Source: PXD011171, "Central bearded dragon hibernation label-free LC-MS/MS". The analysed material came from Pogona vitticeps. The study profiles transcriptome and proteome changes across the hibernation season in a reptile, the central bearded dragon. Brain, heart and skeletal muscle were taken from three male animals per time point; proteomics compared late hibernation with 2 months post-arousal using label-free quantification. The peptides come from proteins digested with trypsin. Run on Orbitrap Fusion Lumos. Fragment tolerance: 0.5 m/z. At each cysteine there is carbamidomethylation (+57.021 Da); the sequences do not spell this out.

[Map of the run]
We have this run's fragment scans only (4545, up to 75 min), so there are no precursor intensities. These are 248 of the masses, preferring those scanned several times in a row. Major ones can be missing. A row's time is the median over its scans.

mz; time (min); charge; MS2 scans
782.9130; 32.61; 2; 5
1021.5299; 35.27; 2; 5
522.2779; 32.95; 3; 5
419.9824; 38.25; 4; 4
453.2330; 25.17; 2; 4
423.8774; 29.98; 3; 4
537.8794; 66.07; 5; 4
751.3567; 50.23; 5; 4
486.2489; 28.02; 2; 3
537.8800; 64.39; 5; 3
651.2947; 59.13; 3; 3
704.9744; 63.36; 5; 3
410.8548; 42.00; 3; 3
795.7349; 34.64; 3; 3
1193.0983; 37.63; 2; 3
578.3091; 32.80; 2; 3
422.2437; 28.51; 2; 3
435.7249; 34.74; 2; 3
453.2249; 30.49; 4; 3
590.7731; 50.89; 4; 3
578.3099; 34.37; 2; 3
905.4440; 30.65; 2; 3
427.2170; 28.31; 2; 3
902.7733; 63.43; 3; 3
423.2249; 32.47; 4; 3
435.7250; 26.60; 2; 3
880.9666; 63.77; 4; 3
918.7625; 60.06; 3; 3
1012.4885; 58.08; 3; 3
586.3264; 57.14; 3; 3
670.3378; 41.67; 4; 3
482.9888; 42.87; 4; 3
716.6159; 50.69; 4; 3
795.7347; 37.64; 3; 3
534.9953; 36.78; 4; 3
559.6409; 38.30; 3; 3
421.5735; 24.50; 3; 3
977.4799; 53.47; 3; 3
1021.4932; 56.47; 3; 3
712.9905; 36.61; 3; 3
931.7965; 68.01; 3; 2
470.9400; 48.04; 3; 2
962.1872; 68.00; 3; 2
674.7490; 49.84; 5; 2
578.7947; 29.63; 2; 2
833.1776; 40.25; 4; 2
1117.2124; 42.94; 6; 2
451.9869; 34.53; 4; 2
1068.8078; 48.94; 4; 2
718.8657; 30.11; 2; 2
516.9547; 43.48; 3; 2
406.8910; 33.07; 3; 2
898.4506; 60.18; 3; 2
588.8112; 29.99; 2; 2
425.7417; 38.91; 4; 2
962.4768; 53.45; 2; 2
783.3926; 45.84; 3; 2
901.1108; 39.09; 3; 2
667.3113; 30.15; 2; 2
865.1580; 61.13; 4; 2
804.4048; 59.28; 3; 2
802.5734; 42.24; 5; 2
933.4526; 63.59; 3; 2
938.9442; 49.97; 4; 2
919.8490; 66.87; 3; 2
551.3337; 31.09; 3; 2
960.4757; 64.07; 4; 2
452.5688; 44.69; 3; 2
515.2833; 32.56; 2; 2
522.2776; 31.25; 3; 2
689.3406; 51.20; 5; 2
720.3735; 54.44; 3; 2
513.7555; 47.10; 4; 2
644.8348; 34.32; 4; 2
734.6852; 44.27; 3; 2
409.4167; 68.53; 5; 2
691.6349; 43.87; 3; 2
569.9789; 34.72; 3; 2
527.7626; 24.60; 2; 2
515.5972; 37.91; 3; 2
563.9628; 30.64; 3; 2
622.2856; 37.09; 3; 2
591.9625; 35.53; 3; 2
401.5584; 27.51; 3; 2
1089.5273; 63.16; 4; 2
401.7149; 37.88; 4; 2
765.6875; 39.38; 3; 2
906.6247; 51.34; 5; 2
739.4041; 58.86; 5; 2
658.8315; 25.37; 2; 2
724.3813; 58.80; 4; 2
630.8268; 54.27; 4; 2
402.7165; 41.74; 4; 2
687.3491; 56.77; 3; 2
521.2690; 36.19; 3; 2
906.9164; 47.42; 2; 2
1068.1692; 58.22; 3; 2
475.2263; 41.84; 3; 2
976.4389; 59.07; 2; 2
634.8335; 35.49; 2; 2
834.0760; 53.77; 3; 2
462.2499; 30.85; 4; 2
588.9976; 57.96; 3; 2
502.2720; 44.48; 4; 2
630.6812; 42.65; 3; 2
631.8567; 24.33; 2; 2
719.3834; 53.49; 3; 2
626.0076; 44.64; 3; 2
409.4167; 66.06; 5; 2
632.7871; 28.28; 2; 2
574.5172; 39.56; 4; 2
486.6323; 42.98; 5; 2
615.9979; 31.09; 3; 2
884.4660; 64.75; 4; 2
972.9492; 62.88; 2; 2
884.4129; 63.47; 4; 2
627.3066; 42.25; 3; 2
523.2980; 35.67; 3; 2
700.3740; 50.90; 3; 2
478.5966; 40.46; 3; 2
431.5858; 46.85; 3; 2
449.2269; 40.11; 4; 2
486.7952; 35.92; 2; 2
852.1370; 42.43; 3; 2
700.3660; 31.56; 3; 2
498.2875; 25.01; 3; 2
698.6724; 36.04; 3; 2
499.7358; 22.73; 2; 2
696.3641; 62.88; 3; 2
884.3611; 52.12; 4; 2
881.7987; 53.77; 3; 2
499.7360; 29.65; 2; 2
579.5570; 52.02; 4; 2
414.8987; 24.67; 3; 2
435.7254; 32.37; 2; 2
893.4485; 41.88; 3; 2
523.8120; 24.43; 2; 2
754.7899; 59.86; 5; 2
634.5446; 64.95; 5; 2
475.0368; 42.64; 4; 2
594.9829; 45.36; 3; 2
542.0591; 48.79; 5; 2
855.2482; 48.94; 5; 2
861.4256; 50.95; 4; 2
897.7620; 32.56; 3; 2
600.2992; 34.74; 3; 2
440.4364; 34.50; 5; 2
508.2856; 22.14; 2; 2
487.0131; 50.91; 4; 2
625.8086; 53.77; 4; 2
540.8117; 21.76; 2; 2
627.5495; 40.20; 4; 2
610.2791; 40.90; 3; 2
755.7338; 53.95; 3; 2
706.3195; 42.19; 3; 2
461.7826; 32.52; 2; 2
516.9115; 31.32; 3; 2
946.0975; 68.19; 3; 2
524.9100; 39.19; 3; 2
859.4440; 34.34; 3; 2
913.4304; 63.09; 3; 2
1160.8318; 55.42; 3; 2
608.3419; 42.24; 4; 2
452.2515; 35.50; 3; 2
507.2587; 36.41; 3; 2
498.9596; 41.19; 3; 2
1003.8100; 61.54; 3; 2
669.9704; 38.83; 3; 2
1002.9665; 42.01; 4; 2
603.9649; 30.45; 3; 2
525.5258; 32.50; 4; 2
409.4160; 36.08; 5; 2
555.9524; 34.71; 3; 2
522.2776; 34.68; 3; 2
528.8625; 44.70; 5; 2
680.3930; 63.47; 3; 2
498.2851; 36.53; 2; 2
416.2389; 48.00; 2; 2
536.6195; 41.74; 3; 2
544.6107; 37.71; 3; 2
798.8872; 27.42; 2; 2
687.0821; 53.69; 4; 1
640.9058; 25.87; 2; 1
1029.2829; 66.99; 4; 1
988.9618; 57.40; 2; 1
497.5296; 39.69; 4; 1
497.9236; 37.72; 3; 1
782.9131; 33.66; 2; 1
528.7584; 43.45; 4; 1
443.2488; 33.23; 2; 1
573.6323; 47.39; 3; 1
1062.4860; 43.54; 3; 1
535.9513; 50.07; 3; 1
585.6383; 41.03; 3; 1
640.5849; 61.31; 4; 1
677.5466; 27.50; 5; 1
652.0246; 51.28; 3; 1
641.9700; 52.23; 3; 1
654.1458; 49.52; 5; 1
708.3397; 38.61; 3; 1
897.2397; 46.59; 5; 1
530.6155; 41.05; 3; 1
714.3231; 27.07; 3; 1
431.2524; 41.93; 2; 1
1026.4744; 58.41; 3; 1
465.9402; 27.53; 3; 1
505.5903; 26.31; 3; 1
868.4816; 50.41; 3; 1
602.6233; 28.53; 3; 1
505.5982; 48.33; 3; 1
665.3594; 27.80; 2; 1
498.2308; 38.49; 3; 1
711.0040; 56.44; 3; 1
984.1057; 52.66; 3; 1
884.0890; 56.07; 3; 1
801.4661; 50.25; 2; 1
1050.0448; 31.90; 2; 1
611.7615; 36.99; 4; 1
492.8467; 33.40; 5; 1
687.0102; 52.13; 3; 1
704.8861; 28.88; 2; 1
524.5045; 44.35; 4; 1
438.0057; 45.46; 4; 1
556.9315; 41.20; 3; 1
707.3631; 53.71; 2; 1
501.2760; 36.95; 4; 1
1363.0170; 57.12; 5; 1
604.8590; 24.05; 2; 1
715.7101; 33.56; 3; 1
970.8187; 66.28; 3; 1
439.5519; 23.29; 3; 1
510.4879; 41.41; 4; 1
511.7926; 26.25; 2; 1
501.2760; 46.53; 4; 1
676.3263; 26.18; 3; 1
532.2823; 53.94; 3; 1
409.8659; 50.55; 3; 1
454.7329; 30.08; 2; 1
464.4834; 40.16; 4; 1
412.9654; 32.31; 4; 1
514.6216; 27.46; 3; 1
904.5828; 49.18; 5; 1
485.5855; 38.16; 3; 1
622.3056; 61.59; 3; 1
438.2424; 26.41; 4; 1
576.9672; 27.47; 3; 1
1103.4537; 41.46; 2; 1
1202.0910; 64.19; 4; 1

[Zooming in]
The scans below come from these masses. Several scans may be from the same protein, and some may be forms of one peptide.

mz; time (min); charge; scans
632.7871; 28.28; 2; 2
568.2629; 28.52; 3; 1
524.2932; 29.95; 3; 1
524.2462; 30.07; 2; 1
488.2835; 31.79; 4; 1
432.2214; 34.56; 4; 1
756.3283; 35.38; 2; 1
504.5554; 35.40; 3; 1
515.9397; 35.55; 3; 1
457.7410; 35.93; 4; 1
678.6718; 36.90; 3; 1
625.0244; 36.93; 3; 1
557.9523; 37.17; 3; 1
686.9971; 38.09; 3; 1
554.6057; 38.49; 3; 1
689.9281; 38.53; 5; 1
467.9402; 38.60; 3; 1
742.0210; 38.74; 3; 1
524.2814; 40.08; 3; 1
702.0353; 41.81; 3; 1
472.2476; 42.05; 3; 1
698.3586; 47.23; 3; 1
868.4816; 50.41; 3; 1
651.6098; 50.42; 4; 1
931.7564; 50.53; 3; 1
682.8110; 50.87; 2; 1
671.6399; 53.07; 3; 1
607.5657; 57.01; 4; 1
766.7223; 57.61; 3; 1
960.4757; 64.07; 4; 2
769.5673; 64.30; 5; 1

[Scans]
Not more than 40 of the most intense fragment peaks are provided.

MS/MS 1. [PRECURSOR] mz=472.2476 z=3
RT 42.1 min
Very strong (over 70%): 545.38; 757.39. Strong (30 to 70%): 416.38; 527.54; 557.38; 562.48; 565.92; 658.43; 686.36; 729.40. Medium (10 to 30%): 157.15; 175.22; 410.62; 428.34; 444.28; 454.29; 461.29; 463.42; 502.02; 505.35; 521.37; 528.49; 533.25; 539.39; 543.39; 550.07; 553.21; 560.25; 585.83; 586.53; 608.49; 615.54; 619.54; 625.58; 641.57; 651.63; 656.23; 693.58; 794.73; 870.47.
Plausible peptides:
1. ARAEEEALELQR, 0.99
Protein: Plectin isoform X1 (PLEC, A0A6J0ULI9)
Assignments: y1-H2O = 157.15 | y1 = 175.22 | y3 = 416.38 | b4 = 428.34 | b5-H2O = 539.39 | y4 = 545.38 | y5 = 658.43 | b6 = 686.36 | y6 = 729.40 | b7 = 757.39 | b8 = 870.47

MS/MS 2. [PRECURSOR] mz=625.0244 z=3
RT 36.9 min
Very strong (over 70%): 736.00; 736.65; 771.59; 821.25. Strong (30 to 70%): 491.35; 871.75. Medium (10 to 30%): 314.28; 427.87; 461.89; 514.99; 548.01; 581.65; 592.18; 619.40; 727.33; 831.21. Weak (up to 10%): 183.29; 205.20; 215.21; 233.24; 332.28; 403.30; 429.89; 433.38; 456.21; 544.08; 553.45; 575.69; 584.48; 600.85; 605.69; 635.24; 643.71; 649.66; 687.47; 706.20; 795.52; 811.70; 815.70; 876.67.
Plausible peptides:
1. MTVAPSHVVRKNPPLAR, 0.99
Protein: Microtubule-associated protein RP/EB family member 3 isoform X1 (MAPRE3, A0ABM5F8L7)
Assignments: a2 = 205.20 | b2-H2O = 215.21 | b2 = 233.24 | b3-H2O = 314.28 | b3 = 332.28 | y11^3 = 429.89 | y4 = 456.21 | b9^2 = 461.89 | y13^3 = 491.35 | y14^3 = 514.99 | y15^3 = 548.01 | y5 = 553.45 | y16^3 = 581.65 | precursor-H2O^3 = 619.40 | y11^2 = 643.71 | y12^2 = 687.47 | y13^2 = 736.00 | y14^2 = 771.59 | y7 = 795.52 | y15^2 = 821.25 | y16^2 = 871.75

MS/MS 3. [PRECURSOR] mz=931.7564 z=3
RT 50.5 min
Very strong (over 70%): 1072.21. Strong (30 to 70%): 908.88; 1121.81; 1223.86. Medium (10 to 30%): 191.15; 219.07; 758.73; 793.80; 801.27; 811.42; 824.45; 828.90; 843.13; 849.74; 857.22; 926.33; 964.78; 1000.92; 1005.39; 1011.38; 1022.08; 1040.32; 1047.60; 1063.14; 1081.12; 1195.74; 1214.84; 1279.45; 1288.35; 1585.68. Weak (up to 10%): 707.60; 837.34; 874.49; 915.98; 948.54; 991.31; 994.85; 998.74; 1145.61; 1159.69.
Plausible peptides:
1. SMEGFVTLDEVGDEEDSEHQKQRK, 0.90
Protein: Matrin-3 isoform X1 (MATR3, A0A6J0T8A5)
Assignments: a2 = 191.15 | b2 = 219.07 | y11^2 = 707.60 | y13^2 = 793.80 | y6 = 824.45 | a8 = 837.34 | y14^2 = 843.13 | y16^2 = 964.78 | y8 = 1040.32 | y18-H2O^2 = 1063.14 | y18^2 = 1072.21 | y19^2 = 1121.81 | y21^2 = 1223.86 | y22^2 = 1288.35 | y13 = 1585.68

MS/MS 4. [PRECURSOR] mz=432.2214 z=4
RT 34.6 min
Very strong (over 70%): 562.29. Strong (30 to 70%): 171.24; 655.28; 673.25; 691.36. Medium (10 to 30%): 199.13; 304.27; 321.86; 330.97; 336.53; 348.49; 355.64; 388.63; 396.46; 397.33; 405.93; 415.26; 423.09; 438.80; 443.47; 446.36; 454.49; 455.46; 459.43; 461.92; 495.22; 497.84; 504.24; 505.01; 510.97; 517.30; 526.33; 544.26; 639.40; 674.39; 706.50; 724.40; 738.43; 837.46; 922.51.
Plausible peptides:
1. VVVHKETELEEERE, 0.99
Protein: Band 4.1-like protein 2 isoform X2 (EPB41L2, A0A6J0TD99)
Assignments: a2 = 171.24 | b2 = 199.13 | y2 = 304.27 | b7^2 = 397.33 | y3-H2O = 415.26 | b8^2 = 461.92 | y4-H2O = 544.26 | y4 = 562.29 | y5 = 691.36 | b8 = 922.51

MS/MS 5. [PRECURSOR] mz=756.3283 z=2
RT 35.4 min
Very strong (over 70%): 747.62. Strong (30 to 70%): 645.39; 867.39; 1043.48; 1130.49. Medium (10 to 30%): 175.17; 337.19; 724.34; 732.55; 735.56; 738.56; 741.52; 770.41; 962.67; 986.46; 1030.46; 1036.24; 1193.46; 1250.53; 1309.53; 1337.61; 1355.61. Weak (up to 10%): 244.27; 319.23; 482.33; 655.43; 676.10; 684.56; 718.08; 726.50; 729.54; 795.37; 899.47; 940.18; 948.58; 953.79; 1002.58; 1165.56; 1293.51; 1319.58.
Plausible peptides:
1. SGGYSGSRDYYGSR, 0.99
Protein: Cold-inducible RNA-binding protein (CIRBP, A0A6J0TMW4)
Assignments: y1 = 175.17 | y2-H2O = 244.27 | y3 = 319.23 | a4 = 337.19 | y4 = 482.33 | y5 = 645.39 | y12^2 = 684.56 | a8 = 724.34 | precursor-H2O^2 = 747.62 | b9 = 867.39 | y7-NH3 = 899.47 | y8-NH3 = 986.46 | b10 = 1030.46 | y9-NH3 = 1043.48 | y10-NH3 = 1130.49 | a11 = 1165.56 | b11 = 1193.46 | b12 = 1250.53 | y11-NH3 = 1293.51 | a13 = 1309.53 | b13-H2O = 1319.58 | b13 = 1337.61

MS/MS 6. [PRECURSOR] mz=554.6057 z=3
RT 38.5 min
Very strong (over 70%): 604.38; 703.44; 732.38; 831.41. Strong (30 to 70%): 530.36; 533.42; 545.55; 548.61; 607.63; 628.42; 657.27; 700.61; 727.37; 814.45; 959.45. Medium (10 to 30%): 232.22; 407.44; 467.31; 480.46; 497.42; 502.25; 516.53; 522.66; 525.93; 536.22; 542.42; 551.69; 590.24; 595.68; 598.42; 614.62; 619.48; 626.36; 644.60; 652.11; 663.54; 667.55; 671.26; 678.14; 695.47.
Plausible peptides:
1. NSRNMEVQVAQETR, 0.99
Protein: C-Jun-amino-terminal kinase-interacting protein 3 isoform X1 (MAPK8IP3, A0ABM5F047)
Assignments: b7-H2O^2 or y7-H2O^2 = 407.44 | b8^2 = 480.46 | y4 = 533.42 | precursor-H2O^3 = 548.61 | y10^2 = 595.68 | y5 = 604.38 | y6 = 703.44 | b6 = 732.38 | b7 or y7 = 831.41 | b8 = 959.45

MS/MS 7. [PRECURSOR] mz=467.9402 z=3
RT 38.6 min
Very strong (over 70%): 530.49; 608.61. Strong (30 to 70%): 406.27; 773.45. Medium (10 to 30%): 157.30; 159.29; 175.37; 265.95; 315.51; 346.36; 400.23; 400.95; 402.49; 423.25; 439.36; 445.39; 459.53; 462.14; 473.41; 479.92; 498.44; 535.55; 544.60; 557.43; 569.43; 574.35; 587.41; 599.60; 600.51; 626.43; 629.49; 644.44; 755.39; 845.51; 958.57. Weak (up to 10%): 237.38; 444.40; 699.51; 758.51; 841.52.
Plausible peptides:
1. SVKELSEVGAVKR, 0.99
Protein: Plectin isoform X1 (PLEC, A0A6J0ULI9)
Assignments: a2 = 159.29 | y4^2 = 237.38 | y5^2 = 265.95 | y6^2 = 315.51 | y3 = 402.49 | y11^3 = 406.27 | y8^2 = 423.25 | b4 = 444.40 | precursor-H2O^3 = 462.14 | y4 = 473.41 | y9^2 = 479.92 | y5 = 530.49 | y10-H2O^2 = 535.55 | y10^2 = 544.60 | b5 = 557.43 | y11-H2O^2 = 599.60 | y11^2 = 608.61 | b6-H2O = 626.43 | y6 = 629.49 | b6 = 644.44 | y7 = 758.51 | b7 = 773.45 | y8 = 845.51 | y9 = 958.57

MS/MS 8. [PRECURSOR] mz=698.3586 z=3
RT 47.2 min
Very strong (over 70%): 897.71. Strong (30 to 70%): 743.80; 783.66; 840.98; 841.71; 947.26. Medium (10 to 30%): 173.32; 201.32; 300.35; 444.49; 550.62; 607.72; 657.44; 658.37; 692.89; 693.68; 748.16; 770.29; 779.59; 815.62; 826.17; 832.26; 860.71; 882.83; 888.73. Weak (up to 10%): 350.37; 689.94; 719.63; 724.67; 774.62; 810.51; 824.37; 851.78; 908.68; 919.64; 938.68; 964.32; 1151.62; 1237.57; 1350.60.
Plausible peptides:
1. SLVIDAGEDDLGRGNHPLSK, 0.90
Protein: Superoxide dismutase copper chaperone (CCS, A0A6J0VC03)
Assignments: a2 = 173.32 | b2 = 201.32 | b3 = 300.35 | y4 = 444.49 | y13^2 = 719.63 | y14^2 or b15-H2O^2 = 748.16 | y15-H2O^2 = 774.62 | y15^2 = 783.66 | y16-H2O^2 = 832.26 | y16^2 = 840.98 | y17-H2O^2 = 888.73 | y17^2 = 897.71 | y8 = 908.68 | y18^2 = 947.26

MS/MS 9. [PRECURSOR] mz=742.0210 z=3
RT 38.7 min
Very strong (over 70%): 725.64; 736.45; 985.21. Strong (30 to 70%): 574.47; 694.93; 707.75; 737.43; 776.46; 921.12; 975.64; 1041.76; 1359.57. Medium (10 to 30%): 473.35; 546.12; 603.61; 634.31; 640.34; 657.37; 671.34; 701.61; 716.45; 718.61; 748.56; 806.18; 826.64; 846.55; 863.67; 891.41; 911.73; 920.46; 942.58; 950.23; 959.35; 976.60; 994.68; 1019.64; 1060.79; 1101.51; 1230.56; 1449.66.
Plausible peptides:
1. AALENDDRSEEEKYTAVQR, 0.99
Protein: Ataxin-2 isoform X1 (ATXN2, A0ABM5F221)
Assignments: y4 = 473.35 | y5 = 574.47 | y16^3 = 657.37 | b12-H2O^2 = 671.34 | y17^3 = 694.93 | y18^3 = 718.61 | precursor-H2O^3 = 736.45 | y12^2 = 748.56 | y13^2 = 806.18 | y14^2 = 863.67 | y15-H2O^2 or b16^2 = 911.73 | y15^2 = 920.46 | y16^2 = 985.21 | y8 = 994.68 | y17^2 = 1041.76 | b10 = 1101.51 | b11 = 1230.56 | b12 = 1359.57

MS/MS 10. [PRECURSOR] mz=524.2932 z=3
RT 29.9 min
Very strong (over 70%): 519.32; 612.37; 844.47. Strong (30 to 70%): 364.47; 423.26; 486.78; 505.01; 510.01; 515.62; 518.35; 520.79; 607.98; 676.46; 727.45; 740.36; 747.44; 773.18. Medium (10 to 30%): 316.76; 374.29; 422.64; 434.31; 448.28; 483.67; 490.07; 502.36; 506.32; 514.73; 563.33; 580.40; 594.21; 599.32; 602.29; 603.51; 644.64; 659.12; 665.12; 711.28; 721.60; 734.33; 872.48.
Plausible peptides:
1. RKEGQKPALEASTR, 0.90
Protein: Zinc finger protein 638 isoform X2 (ZNF638, A0ABM5GKU6)
Assignments: b6^2 = 364.47 | y7^2 = 374.29 | y8^2 = 422.64 | y4 = 434.31 | b8^2 = 448.28 | y9^2 = 486.78 | b9^2 = 505.01 | precursor-H2O^3 = 518.35 | y5 = 563.33 | b5 = 599.32 | y6 = 676.46 | b6 = 727.45 | y7 = 747.44 | y8 = 844.47

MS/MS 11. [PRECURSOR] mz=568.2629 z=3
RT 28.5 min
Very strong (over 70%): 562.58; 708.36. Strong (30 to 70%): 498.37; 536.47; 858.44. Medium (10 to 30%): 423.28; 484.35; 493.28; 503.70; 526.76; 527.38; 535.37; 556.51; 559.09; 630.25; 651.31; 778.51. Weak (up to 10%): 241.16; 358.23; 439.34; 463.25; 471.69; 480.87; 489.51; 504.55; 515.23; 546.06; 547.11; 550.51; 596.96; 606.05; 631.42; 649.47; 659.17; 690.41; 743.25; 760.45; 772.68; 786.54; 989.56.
Plausible peptides:
1. AASREDLDHGSASSSGR, 0.99
Protein: Lipolysis-stimulated lipoprotein receptor isoform X1 (LSR, A0ABM5ETJ1)
Assignments: a4 = 358.23 | y9^2 = 423.28 | y10-H2O^2 = 471.69 | y10^2 = 480.87 | y5 = 493.28 | b9^2 = 498.37 | b5 = 515.23 | b10^2 = 526.76 | precursor-H2O^3 = 562.58 | b12-H2O^2 = 596.96 | b12^2 = 606.05 | b6 = 630.25 | b6 M+1 = 631.42 | b13^2 = 649.47 | y7 = 651.31 | y13^2 = 659.17 | y8-H2O = 690.41 | y8 = 708.36 | b7 = 743.25 | b8 = 858.44

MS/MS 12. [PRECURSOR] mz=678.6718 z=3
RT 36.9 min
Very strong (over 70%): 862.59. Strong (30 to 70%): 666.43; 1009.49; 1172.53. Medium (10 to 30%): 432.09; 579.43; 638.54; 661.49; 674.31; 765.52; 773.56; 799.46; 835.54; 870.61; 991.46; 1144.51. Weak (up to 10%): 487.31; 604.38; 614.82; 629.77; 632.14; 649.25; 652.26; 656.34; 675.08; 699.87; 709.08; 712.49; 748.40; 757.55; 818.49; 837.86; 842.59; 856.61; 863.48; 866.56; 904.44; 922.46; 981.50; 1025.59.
Plausible peptides:
1. SRSSSVGSSSSYPVSPAHVR, 0.99
Protein: Plectin isoform X1 (PLEC, A0A6J0ULI9)
Assignments: y8^2 = 432.09 | b5-H2O = 487.31 | y5 = 579.43 | b6 = 604.38 | b7 = 661.49 | y6 = 666.43 | b8 = 748.40 | y7 = 765.52 | b9-NH3 = 818.49 | b9 = 835.54 | y8 = 862.59 | y8 M+1 = 863.48 | b10-H2O = 904.44 | b10 = 922.46 | b11 = 1009.49 | y9 = 1025.59 | b12 = 1172.53

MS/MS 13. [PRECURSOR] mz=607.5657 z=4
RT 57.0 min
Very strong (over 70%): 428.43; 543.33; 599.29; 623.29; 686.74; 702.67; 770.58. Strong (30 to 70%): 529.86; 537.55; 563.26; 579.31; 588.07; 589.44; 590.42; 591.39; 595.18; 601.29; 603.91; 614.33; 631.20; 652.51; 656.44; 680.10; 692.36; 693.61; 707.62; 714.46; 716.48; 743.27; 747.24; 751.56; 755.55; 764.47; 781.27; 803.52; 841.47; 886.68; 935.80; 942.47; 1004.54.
Plausible peptides:
1. DARKACADATLAQITANIDPVGR, 0.99
Protein: Guanine nucleotide-binding protein G(I)/G(S)/G(T) subunit beta-1 (GNB1, A0ABM5EKQ1)
Assignments: y4 = 428.43 | y5 = 543.33 | y6 = 656.44 | y7 or y15^2 = 770.58 | y8 = 841.47 | b17^2 = 886.68 | y9 = 942.47

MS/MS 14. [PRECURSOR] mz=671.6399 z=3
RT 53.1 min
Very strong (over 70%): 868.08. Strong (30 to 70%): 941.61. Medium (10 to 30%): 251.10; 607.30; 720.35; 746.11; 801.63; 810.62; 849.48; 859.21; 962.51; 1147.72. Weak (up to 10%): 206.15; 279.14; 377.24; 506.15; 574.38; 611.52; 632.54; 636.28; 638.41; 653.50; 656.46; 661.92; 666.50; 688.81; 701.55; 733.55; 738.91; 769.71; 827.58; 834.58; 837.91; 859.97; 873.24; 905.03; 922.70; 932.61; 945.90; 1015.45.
Plausible peptides:
1. MFDENNDGKLELTEMAR, 0.99
Protein: Calbindin (CALB1, A0A6J0VB31)
Assignments: a2 = 251.10 | b2 = 279.14 | y3 = 377.24 | y5 = 607.30 | b11-H2O^2 = 638.41 | y12^2 = 688.81 | y6 = 720.35 | y13^2 = 746.11 | y14-H2O^2 = 801.63 | y14^2 = 810.62 | y7 = 849.48 | y15^2 = 868.08 | y16-H2O^2 = 932.61 | y16^2 = 941.61 | y8 = 962.51 | y10 = 1147.72

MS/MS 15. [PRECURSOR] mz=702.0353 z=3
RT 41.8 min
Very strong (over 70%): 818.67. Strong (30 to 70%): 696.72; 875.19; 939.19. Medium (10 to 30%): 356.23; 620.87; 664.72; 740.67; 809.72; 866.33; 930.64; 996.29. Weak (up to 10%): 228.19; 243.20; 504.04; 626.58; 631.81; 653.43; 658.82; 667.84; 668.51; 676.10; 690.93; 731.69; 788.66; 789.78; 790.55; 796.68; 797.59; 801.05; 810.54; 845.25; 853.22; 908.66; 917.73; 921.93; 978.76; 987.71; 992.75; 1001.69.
Plausible peptides:
1. LNQIGVENTEENRRLYR, 0.99
Protein: Fructose-bisphosphate aldolase (ALDOC, A0ABM5ENT0)
Assignments: b2 = 228.19 | b3 = 356.23 | y15^3 = 626.58 | y16^3 = 664.72 | y10^2 = 676.10 | y11^2 or b13-H2O^2 = 740.67 | y13-H2O^2 or y13-NH3^2 = 809.72 | y13^2 = 818.67 | y14-H2O^2 or y14-NH3^2 = 866.33 | y14^2 = 875.19 | y15^2 = 939.19 | y16^2 = 996.29

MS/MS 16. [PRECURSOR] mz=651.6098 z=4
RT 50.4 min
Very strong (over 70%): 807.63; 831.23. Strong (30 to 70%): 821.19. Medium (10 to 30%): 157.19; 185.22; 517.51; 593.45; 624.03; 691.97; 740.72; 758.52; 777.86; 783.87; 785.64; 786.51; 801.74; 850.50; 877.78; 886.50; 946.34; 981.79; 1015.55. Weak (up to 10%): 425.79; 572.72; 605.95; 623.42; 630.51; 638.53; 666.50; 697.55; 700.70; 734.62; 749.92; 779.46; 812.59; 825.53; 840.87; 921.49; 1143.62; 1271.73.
Plausible peptides:
1. IAAEEKAHLAAVQQKEQQLLQTR, 0.99
Protein: Plectin isoform X1 (PLEC, A0A6J0ULI9)
Assignments: a2 or y1-H2O = 157.19 | b2 = 185.22 | b8^2 = 425.79 | y4 = 517.51 | y9^2 = 572.72 | y5 = 630.51 | y18^3 = 697.55 | y11^2 = 700.70 | y12^2 = 749.92 | y6 = 758.52 | y20^3 = 783.87 | y13^2 = 785.64 | y14^2 = 821.19 | y22^3 = 831.23 | b8 = 850.50 | y15^2 = 877.78 | y7 = 886.50 | y16^2 = 946.34 | y17^2 = 981.79 | y8 = 1015.55 | y9 = 1143.62 | y10 = 1271.73

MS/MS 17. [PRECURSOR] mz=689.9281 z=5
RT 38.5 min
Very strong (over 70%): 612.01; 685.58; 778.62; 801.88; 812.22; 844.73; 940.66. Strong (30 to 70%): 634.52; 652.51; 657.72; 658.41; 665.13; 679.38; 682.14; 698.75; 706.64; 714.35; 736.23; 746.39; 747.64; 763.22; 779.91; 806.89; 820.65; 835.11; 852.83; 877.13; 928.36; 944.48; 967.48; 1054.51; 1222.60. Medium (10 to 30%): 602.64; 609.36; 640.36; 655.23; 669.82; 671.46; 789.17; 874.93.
Plausible peptides:
1. HKETSSCNVSISHVGPISESSPASSSSSKSQEK, 0.90
Protein: PHD finger protein 24 isoform X2 (PHF24, A0ABM5FUR7)
Assignments: y13^2 = 655.23 | y16^2 = 806.89 | y19^2 = 940.66 | b8 = 944.48 | y9 = 967.48 | y10 = 1054.51 | y12 = 1222.60

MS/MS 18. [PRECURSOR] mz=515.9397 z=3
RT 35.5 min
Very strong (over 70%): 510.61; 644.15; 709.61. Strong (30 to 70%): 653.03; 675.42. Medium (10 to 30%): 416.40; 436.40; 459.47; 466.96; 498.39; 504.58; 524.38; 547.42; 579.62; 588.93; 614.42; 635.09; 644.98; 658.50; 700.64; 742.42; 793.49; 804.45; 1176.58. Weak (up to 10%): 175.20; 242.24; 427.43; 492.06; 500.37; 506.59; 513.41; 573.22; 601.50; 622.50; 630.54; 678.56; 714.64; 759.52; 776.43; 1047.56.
Plausible peptides:
1. KLQEDKEQMQLR, 0.99
Protein: Plectin isoform X1 (PLEC, A0A6J0ULI9)
Assignments: y1 = 175.20 | b2 = 242.24 | y3 = 416.40 | b7-H2O^2 = 427.43 | b7^2 = 436.40 | y7^2 = 466.96 | b8^2 = 500.37 | y8^2 = 524.38 | y4 = 547.42 | y9^2 = 588.93 | b5 = 614.42 | y10-H2O^2 = 644.15 | y10^2 = 653.03 | y5 = 675.42 | y11-H2O^2 = 700.64 | y11^2 = 709.61 | b6 = 742.42 | y6 = 804.45 | y8 = 1047.56 | y9 = 1176.58

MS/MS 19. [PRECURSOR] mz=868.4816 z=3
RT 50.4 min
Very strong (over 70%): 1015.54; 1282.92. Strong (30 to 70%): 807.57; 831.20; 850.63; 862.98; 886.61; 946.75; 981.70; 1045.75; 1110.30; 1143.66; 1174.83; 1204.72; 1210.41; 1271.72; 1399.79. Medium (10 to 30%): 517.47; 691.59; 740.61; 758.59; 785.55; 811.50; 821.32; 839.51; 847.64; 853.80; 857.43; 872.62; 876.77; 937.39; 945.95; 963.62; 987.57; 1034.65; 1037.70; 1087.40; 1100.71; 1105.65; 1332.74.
Same neutral mass as scan 16, at another charge and at about the same time. Shared peaks include scan 16's y8, y9, y10, y13^2, y14^2, y16^2, y17^2 and y22^3.
Plausible peptides:
1. IAAEEKAHLAAVQQKEQQLLQTR, 0.99
Protein: Plectin isoform X1 (PLEC, A0A6J0ULI9)
Assignments: y4 = 517.47 | y11-H2O^2 or y18-H2O^3 = 691.59 | y19^3 or y6-H2O = 740.61 | y6 = 758.59 | y13^2 = 785.55 | y14^2 = 821.32 | y22^3 = 831.20 | b8 or b16-H2O^2 = 850.63 | y7 = 886.61 | y16^2 = 945.95 | b9 = 963.62 | y17^2 = 981.70 | b18^2 = 987.57 | y8 = 1015.54 | b10 = 1034.65 | y18^2 = 1045.75 | b20^2 = 1100.71 | b11 = 1105.65 | y19^2 = 1110.30 | y9 = 1143.66 | y20^2 = 1174.83 | b12 = 1204.72 | y21^2 = 1210.41 | y10 = 1271.72 | b13 = 1332.74 | y11 = 1399.79

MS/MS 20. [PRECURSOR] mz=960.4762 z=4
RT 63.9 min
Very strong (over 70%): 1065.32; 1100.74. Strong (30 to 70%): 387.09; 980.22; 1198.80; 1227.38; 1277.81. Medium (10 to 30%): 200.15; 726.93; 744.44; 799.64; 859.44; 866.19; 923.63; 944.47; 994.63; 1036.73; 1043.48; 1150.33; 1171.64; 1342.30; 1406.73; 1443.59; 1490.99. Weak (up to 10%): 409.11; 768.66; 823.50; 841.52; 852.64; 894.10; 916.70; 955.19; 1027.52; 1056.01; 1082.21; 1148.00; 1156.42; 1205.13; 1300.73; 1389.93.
Plausible peptides:
1. AQLASWSDPAEETGPVAGILDTDTLEKVSITEAMHR, 0.99
Protein: Plectin isoform X1 (PLEC, A0A6J0ULI9)
Assignments: b2 = 200.15 | b7 or y6 = 744.44 | y22^3 = 799.64 | b8-H2O = 841.52 | b8 = 859.44 | y15^2 = 866.19 | y16^2 = 923.63 | y8 = 944.47 | y17^2 = 980.22 | b10 = 1027.52 | y18^2 = 1036.73 | y9 = 1043.48 | y19^2 = 1065.32 | y20^2 = 1100.74 | y21^2 = 1150.33 | b11 = 1156.42 | y10 = 1171.64 | y22^2 = 1198.80 | y23^2 = 1227.38 | y24^2 = 1277.81 | y11 = 1300.73 | y25^2 = 1342.30 | b27-H2O^2 = 1389.93 | y26^2 = 1406.73 | b14 = 1443.59 | y28^2 = 1490.99

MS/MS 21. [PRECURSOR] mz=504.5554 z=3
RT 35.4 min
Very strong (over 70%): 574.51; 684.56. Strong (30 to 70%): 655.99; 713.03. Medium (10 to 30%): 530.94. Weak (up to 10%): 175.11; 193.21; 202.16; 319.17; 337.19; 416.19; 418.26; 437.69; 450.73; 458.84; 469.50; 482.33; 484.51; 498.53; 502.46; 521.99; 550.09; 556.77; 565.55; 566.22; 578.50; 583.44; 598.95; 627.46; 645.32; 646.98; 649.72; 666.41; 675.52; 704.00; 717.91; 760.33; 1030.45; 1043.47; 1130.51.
The same neutral mass as scan 5, in a different charge state and at about the same time. Recurring here: scan 5's b10, y1, y3, y4, y5 and y12^2.
Plausible peptides:
1. SGGYSGSRDYYGSR, 0.99
Protein: Cold-inducible RNA-binding protein (CIRBP, A0A6J0TMW4)
Assignments: y1 = 175.11 | b3 = 202.16 | y3 = 319.17 | a4 = 337.19 | y4 = 482.33 | precursor-H2O^3 = 498.53 | y8^2 = 502.46 | y9^2 = 530.94 | y10^2 = 574.51 | y5 = 645.32 | y11-H2O^2 = 646.98 | y11^2 = 655.99 | y12^2 = 684.56 | y13-H2O^2 = 704.00 | y13^2 = 713.03 | y6 = 760.33 | b10 = 1030.45 | y9-NH3 = 1043.47 | y10-NH3 = 1130.51

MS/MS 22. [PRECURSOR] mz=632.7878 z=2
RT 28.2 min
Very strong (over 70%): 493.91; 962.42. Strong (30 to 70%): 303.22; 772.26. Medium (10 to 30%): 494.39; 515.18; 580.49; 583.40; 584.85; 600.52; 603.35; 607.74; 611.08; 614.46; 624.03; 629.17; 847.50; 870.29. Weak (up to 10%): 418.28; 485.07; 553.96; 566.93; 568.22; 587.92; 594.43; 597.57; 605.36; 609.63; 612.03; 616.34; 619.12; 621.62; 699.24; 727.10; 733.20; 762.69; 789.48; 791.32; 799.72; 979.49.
Plausible peptides:
1. CQSSRIDDQR, 0.90
Protein: G-protein-signaling modulator 1 isoform X1 (GPSM1, A0ABM5F5W0)
Assignments: y2 = 303.22 | y3 = 418.28 | y4-H2O = 515.18 | b5 = 619.12 | precursor-H2O^2 = 624.03 | b7 = 847.50 | b8 = 962.42

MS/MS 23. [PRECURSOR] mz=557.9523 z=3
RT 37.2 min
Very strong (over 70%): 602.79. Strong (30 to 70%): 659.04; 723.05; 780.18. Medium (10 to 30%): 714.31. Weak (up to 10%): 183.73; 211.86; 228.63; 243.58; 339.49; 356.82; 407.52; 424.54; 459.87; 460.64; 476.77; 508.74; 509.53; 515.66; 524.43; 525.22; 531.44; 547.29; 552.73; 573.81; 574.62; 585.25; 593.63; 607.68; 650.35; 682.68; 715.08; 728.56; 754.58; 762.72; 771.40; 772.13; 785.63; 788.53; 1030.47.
Relative to scan 15, the neutral mass is about 432.25 Da lighter. Moved by the same mass, divided by the ion's charge: scan 15's y10^2 to 459.87 (y7^2 here), y13^2 to 602.79 (y10^2 here), y14^2 to 659.04 (y11^2 here), y15^2 to 723.05 (y12^2 here), y16^2 to 780.18 (y13^2 here).
Plausible peptides:
1. LNQIGVENTEENRR, 0.99
Protein: Fructose-bisphosphate aldolase (ALDOC, A0ABM5ENT0)
Assignments: b3-NH3 = 339.49 | y7^2 = 459.87 | y8^2 = 524.43 | y4 = 574.62 | y10^2 = 602.79 | b6-H2O = 607.68 | y11^2 = 659.04 | y12-H2O^2 = 714.31 | y12^2 = 723.05 | b7 = 754.58 | y13^2 = 780.18

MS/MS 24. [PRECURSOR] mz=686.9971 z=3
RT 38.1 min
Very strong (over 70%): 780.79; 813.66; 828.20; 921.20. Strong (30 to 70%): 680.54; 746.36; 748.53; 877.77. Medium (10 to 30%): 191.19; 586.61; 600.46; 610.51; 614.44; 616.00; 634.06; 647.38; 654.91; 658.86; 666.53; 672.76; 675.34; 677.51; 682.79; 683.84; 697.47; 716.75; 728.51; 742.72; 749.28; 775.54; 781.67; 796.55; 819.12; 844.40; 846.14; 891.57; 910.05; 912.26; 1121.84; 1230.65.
Plausible peptides:
1. SMSVYCTPNKPSRTAMTK, 0.90
Protein: Calcium-transporting ATPase (ATP2A2, A0ABM5F2E0)
Assignments: a2 = 191.19 | y16^3 = 614.44 | y11^2 = 616.00 | y12^2 = 666.53 | b6 = 728.51 | y13^2 = 746.36 | b14-H2O^2 = 796.55 | y14-H2O^2 = 819.12 | y14^2 = 828.20 | y15^2 = 877.77 | y8 = 891.57 | y16^2 = 921.20 | y11 = 1230.65

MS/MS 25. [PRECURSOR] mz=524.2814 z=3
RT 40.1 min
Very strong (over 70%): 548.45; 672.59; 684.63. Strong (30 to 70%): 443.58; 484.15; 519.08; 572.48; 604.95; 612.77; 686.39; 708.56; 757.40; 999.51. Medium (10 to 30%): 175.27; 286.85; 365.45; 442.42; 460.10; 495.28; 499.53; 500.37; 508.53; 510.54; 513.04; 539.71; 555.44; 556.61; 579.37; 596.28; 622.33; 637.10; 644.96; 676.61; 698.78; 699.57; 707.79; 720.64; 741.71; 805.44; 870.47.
Against scan 1, this peptide measures about 156.10 Da heavier. Recurring here: that scan's b6, b7, b8 and y1.
Plausible peptides:
1. ARAEEEALELQRR, 0.99
Protein: Plectin isoform X1 (PLEC, A0A6J0ULI9)
Assignments: y1 = 175.27 | y4^2 = 286.85 | y7^2 = 443.58 | b9^2 = 500.37 | y4-NH3 = 555.44 | y4 or y9^2 = 572.48 | y10^2 = 637.10 | y11^2 = 672.59 | b6 = 686.39 | b12^2 = 698.78 | b7 = 757.40 | b8 = 870.47 | b9 = 999.51

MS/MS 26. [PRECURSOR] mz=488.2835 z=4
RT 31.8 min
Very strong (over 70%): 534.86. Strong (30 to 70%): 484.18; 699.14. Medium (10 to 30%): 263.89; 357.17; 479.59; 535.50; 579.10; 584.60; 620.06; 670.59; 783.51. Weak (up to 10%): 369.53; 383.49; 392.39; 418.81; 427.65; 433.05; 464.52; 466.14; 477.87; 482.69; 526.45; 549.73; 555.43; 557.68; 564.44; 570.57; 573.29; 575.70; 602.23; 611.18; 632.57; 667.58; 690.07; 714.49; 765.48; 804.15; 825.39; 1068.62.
Plausible peptides:
1. SKKPIGTAVPQRTSPTGPK, 0.99
Protein: Microtubule-associated protein RP/EB family member 3 isoform X1 (MAPRE3, A0ABM5F8L7)
Assignments: y10^3 or b7^2 = 357.17 | b8^2 = 392.39 | precursor-H2O^4 = 484.18 | y10^2 = 534.86 | y17^3 = 579.10 | y11^2 = 584.60 | y12^2 = 620.06 | b12^2 = 632.57 | y13^2 = 670.59 | y14^2 = 699.14 | b8-H2O = 765.48 | b8 = 783.51 | y16^2 = 804.15 | y10 = 1068.62

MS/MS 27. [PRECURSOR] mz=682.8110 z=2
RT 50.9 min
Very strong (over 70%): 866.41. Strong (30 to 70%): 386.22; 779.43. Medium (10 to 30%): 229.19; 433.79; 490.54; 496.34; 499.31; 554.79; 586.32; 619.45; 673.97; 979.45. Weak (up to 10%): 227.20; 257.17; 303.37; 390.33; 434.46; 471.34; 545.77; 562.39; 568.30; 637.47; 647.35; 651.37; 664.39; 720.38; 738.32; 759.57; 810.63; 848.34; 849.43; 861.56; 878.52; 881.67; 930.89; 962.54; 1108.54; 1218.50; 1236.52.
Plausible peptides: no reliable match

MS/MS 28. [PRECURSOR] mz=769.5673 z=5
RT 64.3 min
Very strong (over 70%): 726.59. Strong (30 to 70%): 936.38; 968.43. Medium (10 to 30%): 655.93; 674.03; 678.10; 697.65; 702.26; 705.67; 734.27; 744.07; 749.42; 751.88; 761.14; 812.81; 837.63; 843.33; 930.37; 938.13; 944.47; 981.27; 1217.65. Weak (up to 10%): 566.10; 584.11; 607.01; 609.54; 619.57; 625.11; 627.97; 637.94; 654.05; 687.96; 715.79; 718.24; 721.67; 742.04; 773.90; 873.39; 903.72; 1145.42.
Plausible peptides:
1. FMVQSMFAPPDTSDMEAVWKEAKPEELMDSKLR, 0.90
Protein: Vesicle-associated membrane protein-associated protein B/C (VAPB, A0ABM5G5I6)
Assignments: y10^2 = 609.54 | y16^3 = 654.05 | y6 = 749.42 | y14^2 = 837.63 | y23^3 = 903.72 | y25^3 = 968.43 | y10 = 1217.65

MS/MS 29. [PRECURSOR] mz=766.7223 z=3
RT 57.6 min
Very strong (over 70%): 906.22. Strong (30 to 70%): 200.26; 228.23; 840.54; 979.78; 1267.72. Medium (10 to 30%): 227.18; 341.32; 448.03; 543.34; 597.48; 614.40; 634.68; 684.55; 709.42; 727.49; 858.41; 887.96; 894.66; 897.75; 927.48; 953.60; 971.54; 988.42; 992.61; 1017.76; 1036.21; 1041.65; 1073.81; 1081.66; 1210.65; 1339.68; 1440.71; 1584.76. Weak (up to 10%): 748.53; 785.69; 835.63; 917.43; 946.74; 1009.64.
Plausible peptides:
1. NIIFPEGSTEEQILLACHAR, 0.99
Protein: Contactin-2 isoform X1 (CNTN2, A0A6J0U0S8)
Assignments: a2 = 200.26 | b2 = 228.23 | b3 = 341.32 | y4 = 543.34 | y5 = 614.40 | y6-H2O = 709.42 | y6 = 727.49 | y7 = 840.54 | b8 = 858.41 | y16^2 = 906.22 | y8 = 953.60 | y17^2 = 979.78 | y18^2 = 1036.21 | y9 = 1081.66 | y10 = 1210.65 | y11 = 1339.68 | y12 = 1440.71 | y14 = 1584.76

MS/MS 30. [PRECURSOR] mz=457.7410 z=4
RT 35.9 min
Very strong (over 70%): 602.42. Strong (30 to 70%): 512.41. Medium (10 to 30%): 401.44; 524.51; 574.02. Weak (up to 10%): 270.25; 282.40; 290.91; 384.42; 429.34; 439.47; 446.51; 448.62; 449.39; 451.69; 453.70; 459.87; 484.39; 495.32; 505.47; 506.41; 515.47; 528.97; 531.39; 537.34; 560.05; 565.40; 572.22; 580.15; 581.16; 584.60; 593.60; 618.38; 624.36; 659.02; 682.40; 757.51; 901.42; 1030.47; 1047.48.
Relative to scan 23, the neutral mass is about 156.10 Da heavier. The peaks in common include that scan's y7^2, y8^2, y10^2 and y11^2.
Plausible peptides:
1. RLNQIGVENTEENRR, 0.99
Protein: Fructose-bisphosphate aldolase (ALDOC, A0ABM5ENT0)
Assignments: b2 = 270.25 | b3 = 384.42 | y7^2 = 459.87 | b4-NH3 = 495.32 | b4 = 512.41 | y8^2 = 524.51 | y9^2 = 574.02 | y10^2 = 602.42 | y11^2 = 659.02 | b6 = 682.40 | y8 = 1047.48

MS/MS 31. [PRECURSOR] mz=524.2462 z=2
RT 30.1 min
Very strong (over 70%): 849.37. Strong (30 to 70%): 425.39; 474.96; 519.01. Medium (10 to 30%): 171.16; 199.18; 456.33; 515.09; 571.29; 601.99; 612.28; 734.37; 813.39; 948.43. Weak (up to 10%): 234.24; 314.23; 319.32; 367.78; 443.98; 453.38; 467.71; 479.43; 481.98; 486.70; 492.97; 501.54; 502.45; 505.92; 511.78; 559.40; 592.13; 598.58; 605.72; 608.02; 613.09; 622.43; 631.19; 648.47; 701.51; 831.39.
Plausible peptides:
1. VVDYDHGSR, 0.99
Protein: Matrin-3 isoform X1 (MATR3, A0A6J0T8A5)
Assignments: a2 = 171.16 | b2 = 199.18 | b3 = 314.23 | y3 = 319.32 | y6^2 = 367.78 | y7^2 = 425.39 | y4 = 456.33 | y8^2 = 474.96 | precursor-H2O^2 = 515.09 | y5 = 571.29 | y6 = 734.37 | y7-H2O = 831.39 | y7 = 849.37 | y8 = 948.43

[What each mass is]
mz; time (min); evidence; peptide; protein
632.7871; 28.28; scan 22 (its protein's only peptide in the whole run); CQSSRIDDQR; GPSM1 (rests on one peptide)
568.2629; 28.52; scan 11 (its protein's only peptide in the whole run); AASREDLDHGSASSSGR; LSR (rests on one peptide)
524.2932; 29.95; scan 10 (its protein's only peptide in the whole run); RKEGQKPALEASTR; ZNF638 (rests on one peptide)
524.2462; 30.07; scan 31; VVDYDHGSR; MATR3
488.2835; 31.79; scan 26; SKKPIGTAVPQRTSPTGPK; MAPRE3
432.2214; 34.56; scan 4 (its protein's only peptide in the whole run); VVVHKETELEEERE; EPB41L2 (rests on one peptide)
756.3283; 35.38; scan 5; SGGYSGSRDYYGSR; CIRBP
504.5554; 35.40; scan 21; SGGYSGSRDYYGSR; CIRBP
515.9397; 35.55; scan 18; KLQEDKEQMQLR; PLEC
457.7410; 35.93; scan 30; RLNQIGVENTEENRR; ALDOC
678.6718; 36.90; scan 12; SRSSSVGSSSSYPVSPAHVR; PLEC
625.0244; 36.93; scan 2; MTVAPSHVVRKNPPLAR; MAPRE3
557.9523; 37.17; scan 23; LNQIGVENTEENRR; ALDOC
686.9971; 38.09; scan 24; SMSVYCTPNKPSRTAMTK; ATP2A2
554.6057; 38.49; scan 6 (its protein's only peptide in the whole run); NSRNMEVQVAQETR; MAPK8IP3 (rests on one peptide)
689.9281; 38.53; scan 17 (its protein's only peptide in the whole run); HKETSSCNVSISHVGPISESSPASSSSSKSQEK; PHF24 (rests on one peptide)
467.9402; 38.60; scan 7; SVKELSEVGAVKR; PLEC
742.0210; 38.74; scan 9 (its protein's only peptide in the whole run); AALENDDRSEEEKYTAVQR; ATXN2 (rests on one peptide)
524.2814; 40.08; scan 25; ARAEEEALELQRR; PLEC
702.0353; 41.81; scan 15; LNQIGVENTEENRRLYR; ALDOC
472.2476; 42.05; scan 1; ARAEEEALELQR; PLEC
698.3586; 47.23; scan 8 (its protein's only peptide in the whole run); SLVIDAGEDDLGRGNHPLSK; CCS (rests on one peptide)
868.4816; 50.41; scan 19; IAAEEKAHLAAVQQKEQQLLQTR; PLEC
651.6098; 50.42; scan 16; IAAEEKAHLAAVQQKEQQLLQTR; PLEC
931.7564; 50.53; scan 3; SMEGFVTLDEVGDEEDSEHQKQRK; MATR3
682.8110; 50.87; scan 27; unknown; -
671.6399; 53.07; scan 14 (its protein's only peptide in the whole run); MFDENNDGKLELTEMAR; CALB1 (rests on one peptide)
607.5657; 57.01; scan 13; DARKACADATLAQITANIDPVGR; GNB1
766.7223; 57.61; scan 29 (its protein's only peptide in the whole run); NIIFPEGSTEEQILLACHAR; CNTN2 (rests on one peptide)
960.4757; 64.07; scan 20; AQLASWSDPAEETGPVAGILDTDTLEKVSITEAMHR; PLEC
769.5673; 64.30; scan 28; FMVQSMFAPPDTSDMEAVWKEAKPEELMDSKLR; VAPB

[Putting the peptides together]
- Scans 1, 7, 12, 16, 18, 19, 20 and 25: 7 peptides of Plectin isoform X1 (PLEC, A0A6J0ULI9). These scans cover residues 1529-1541, 2192-2214, 2490-2501, 3494-3506 and 4401-4456 of its 4731 residues.
- Scans 2 and 26: 2 peptides of Microtubule-associated protein RP/EB family member 3 isoform X1 (MAPRE3, A0ABM5F8L7). These scans cover residues 149-167 and 175-191 of its 280 residues.
- Scans 3 and 31: 2 peptides of Matrin-3 isoform X1 (MATR3, A0A6J0T8A5). These scans cover residues 200-208 and 719-742 of its 883 residues.
- Scans 15, 23 and 30: 3 peptides of Fructose-bisphosphate aldolase (ALDOC, A0ABM5ENT0). These scans cover residues 43-60 of its 364 residues.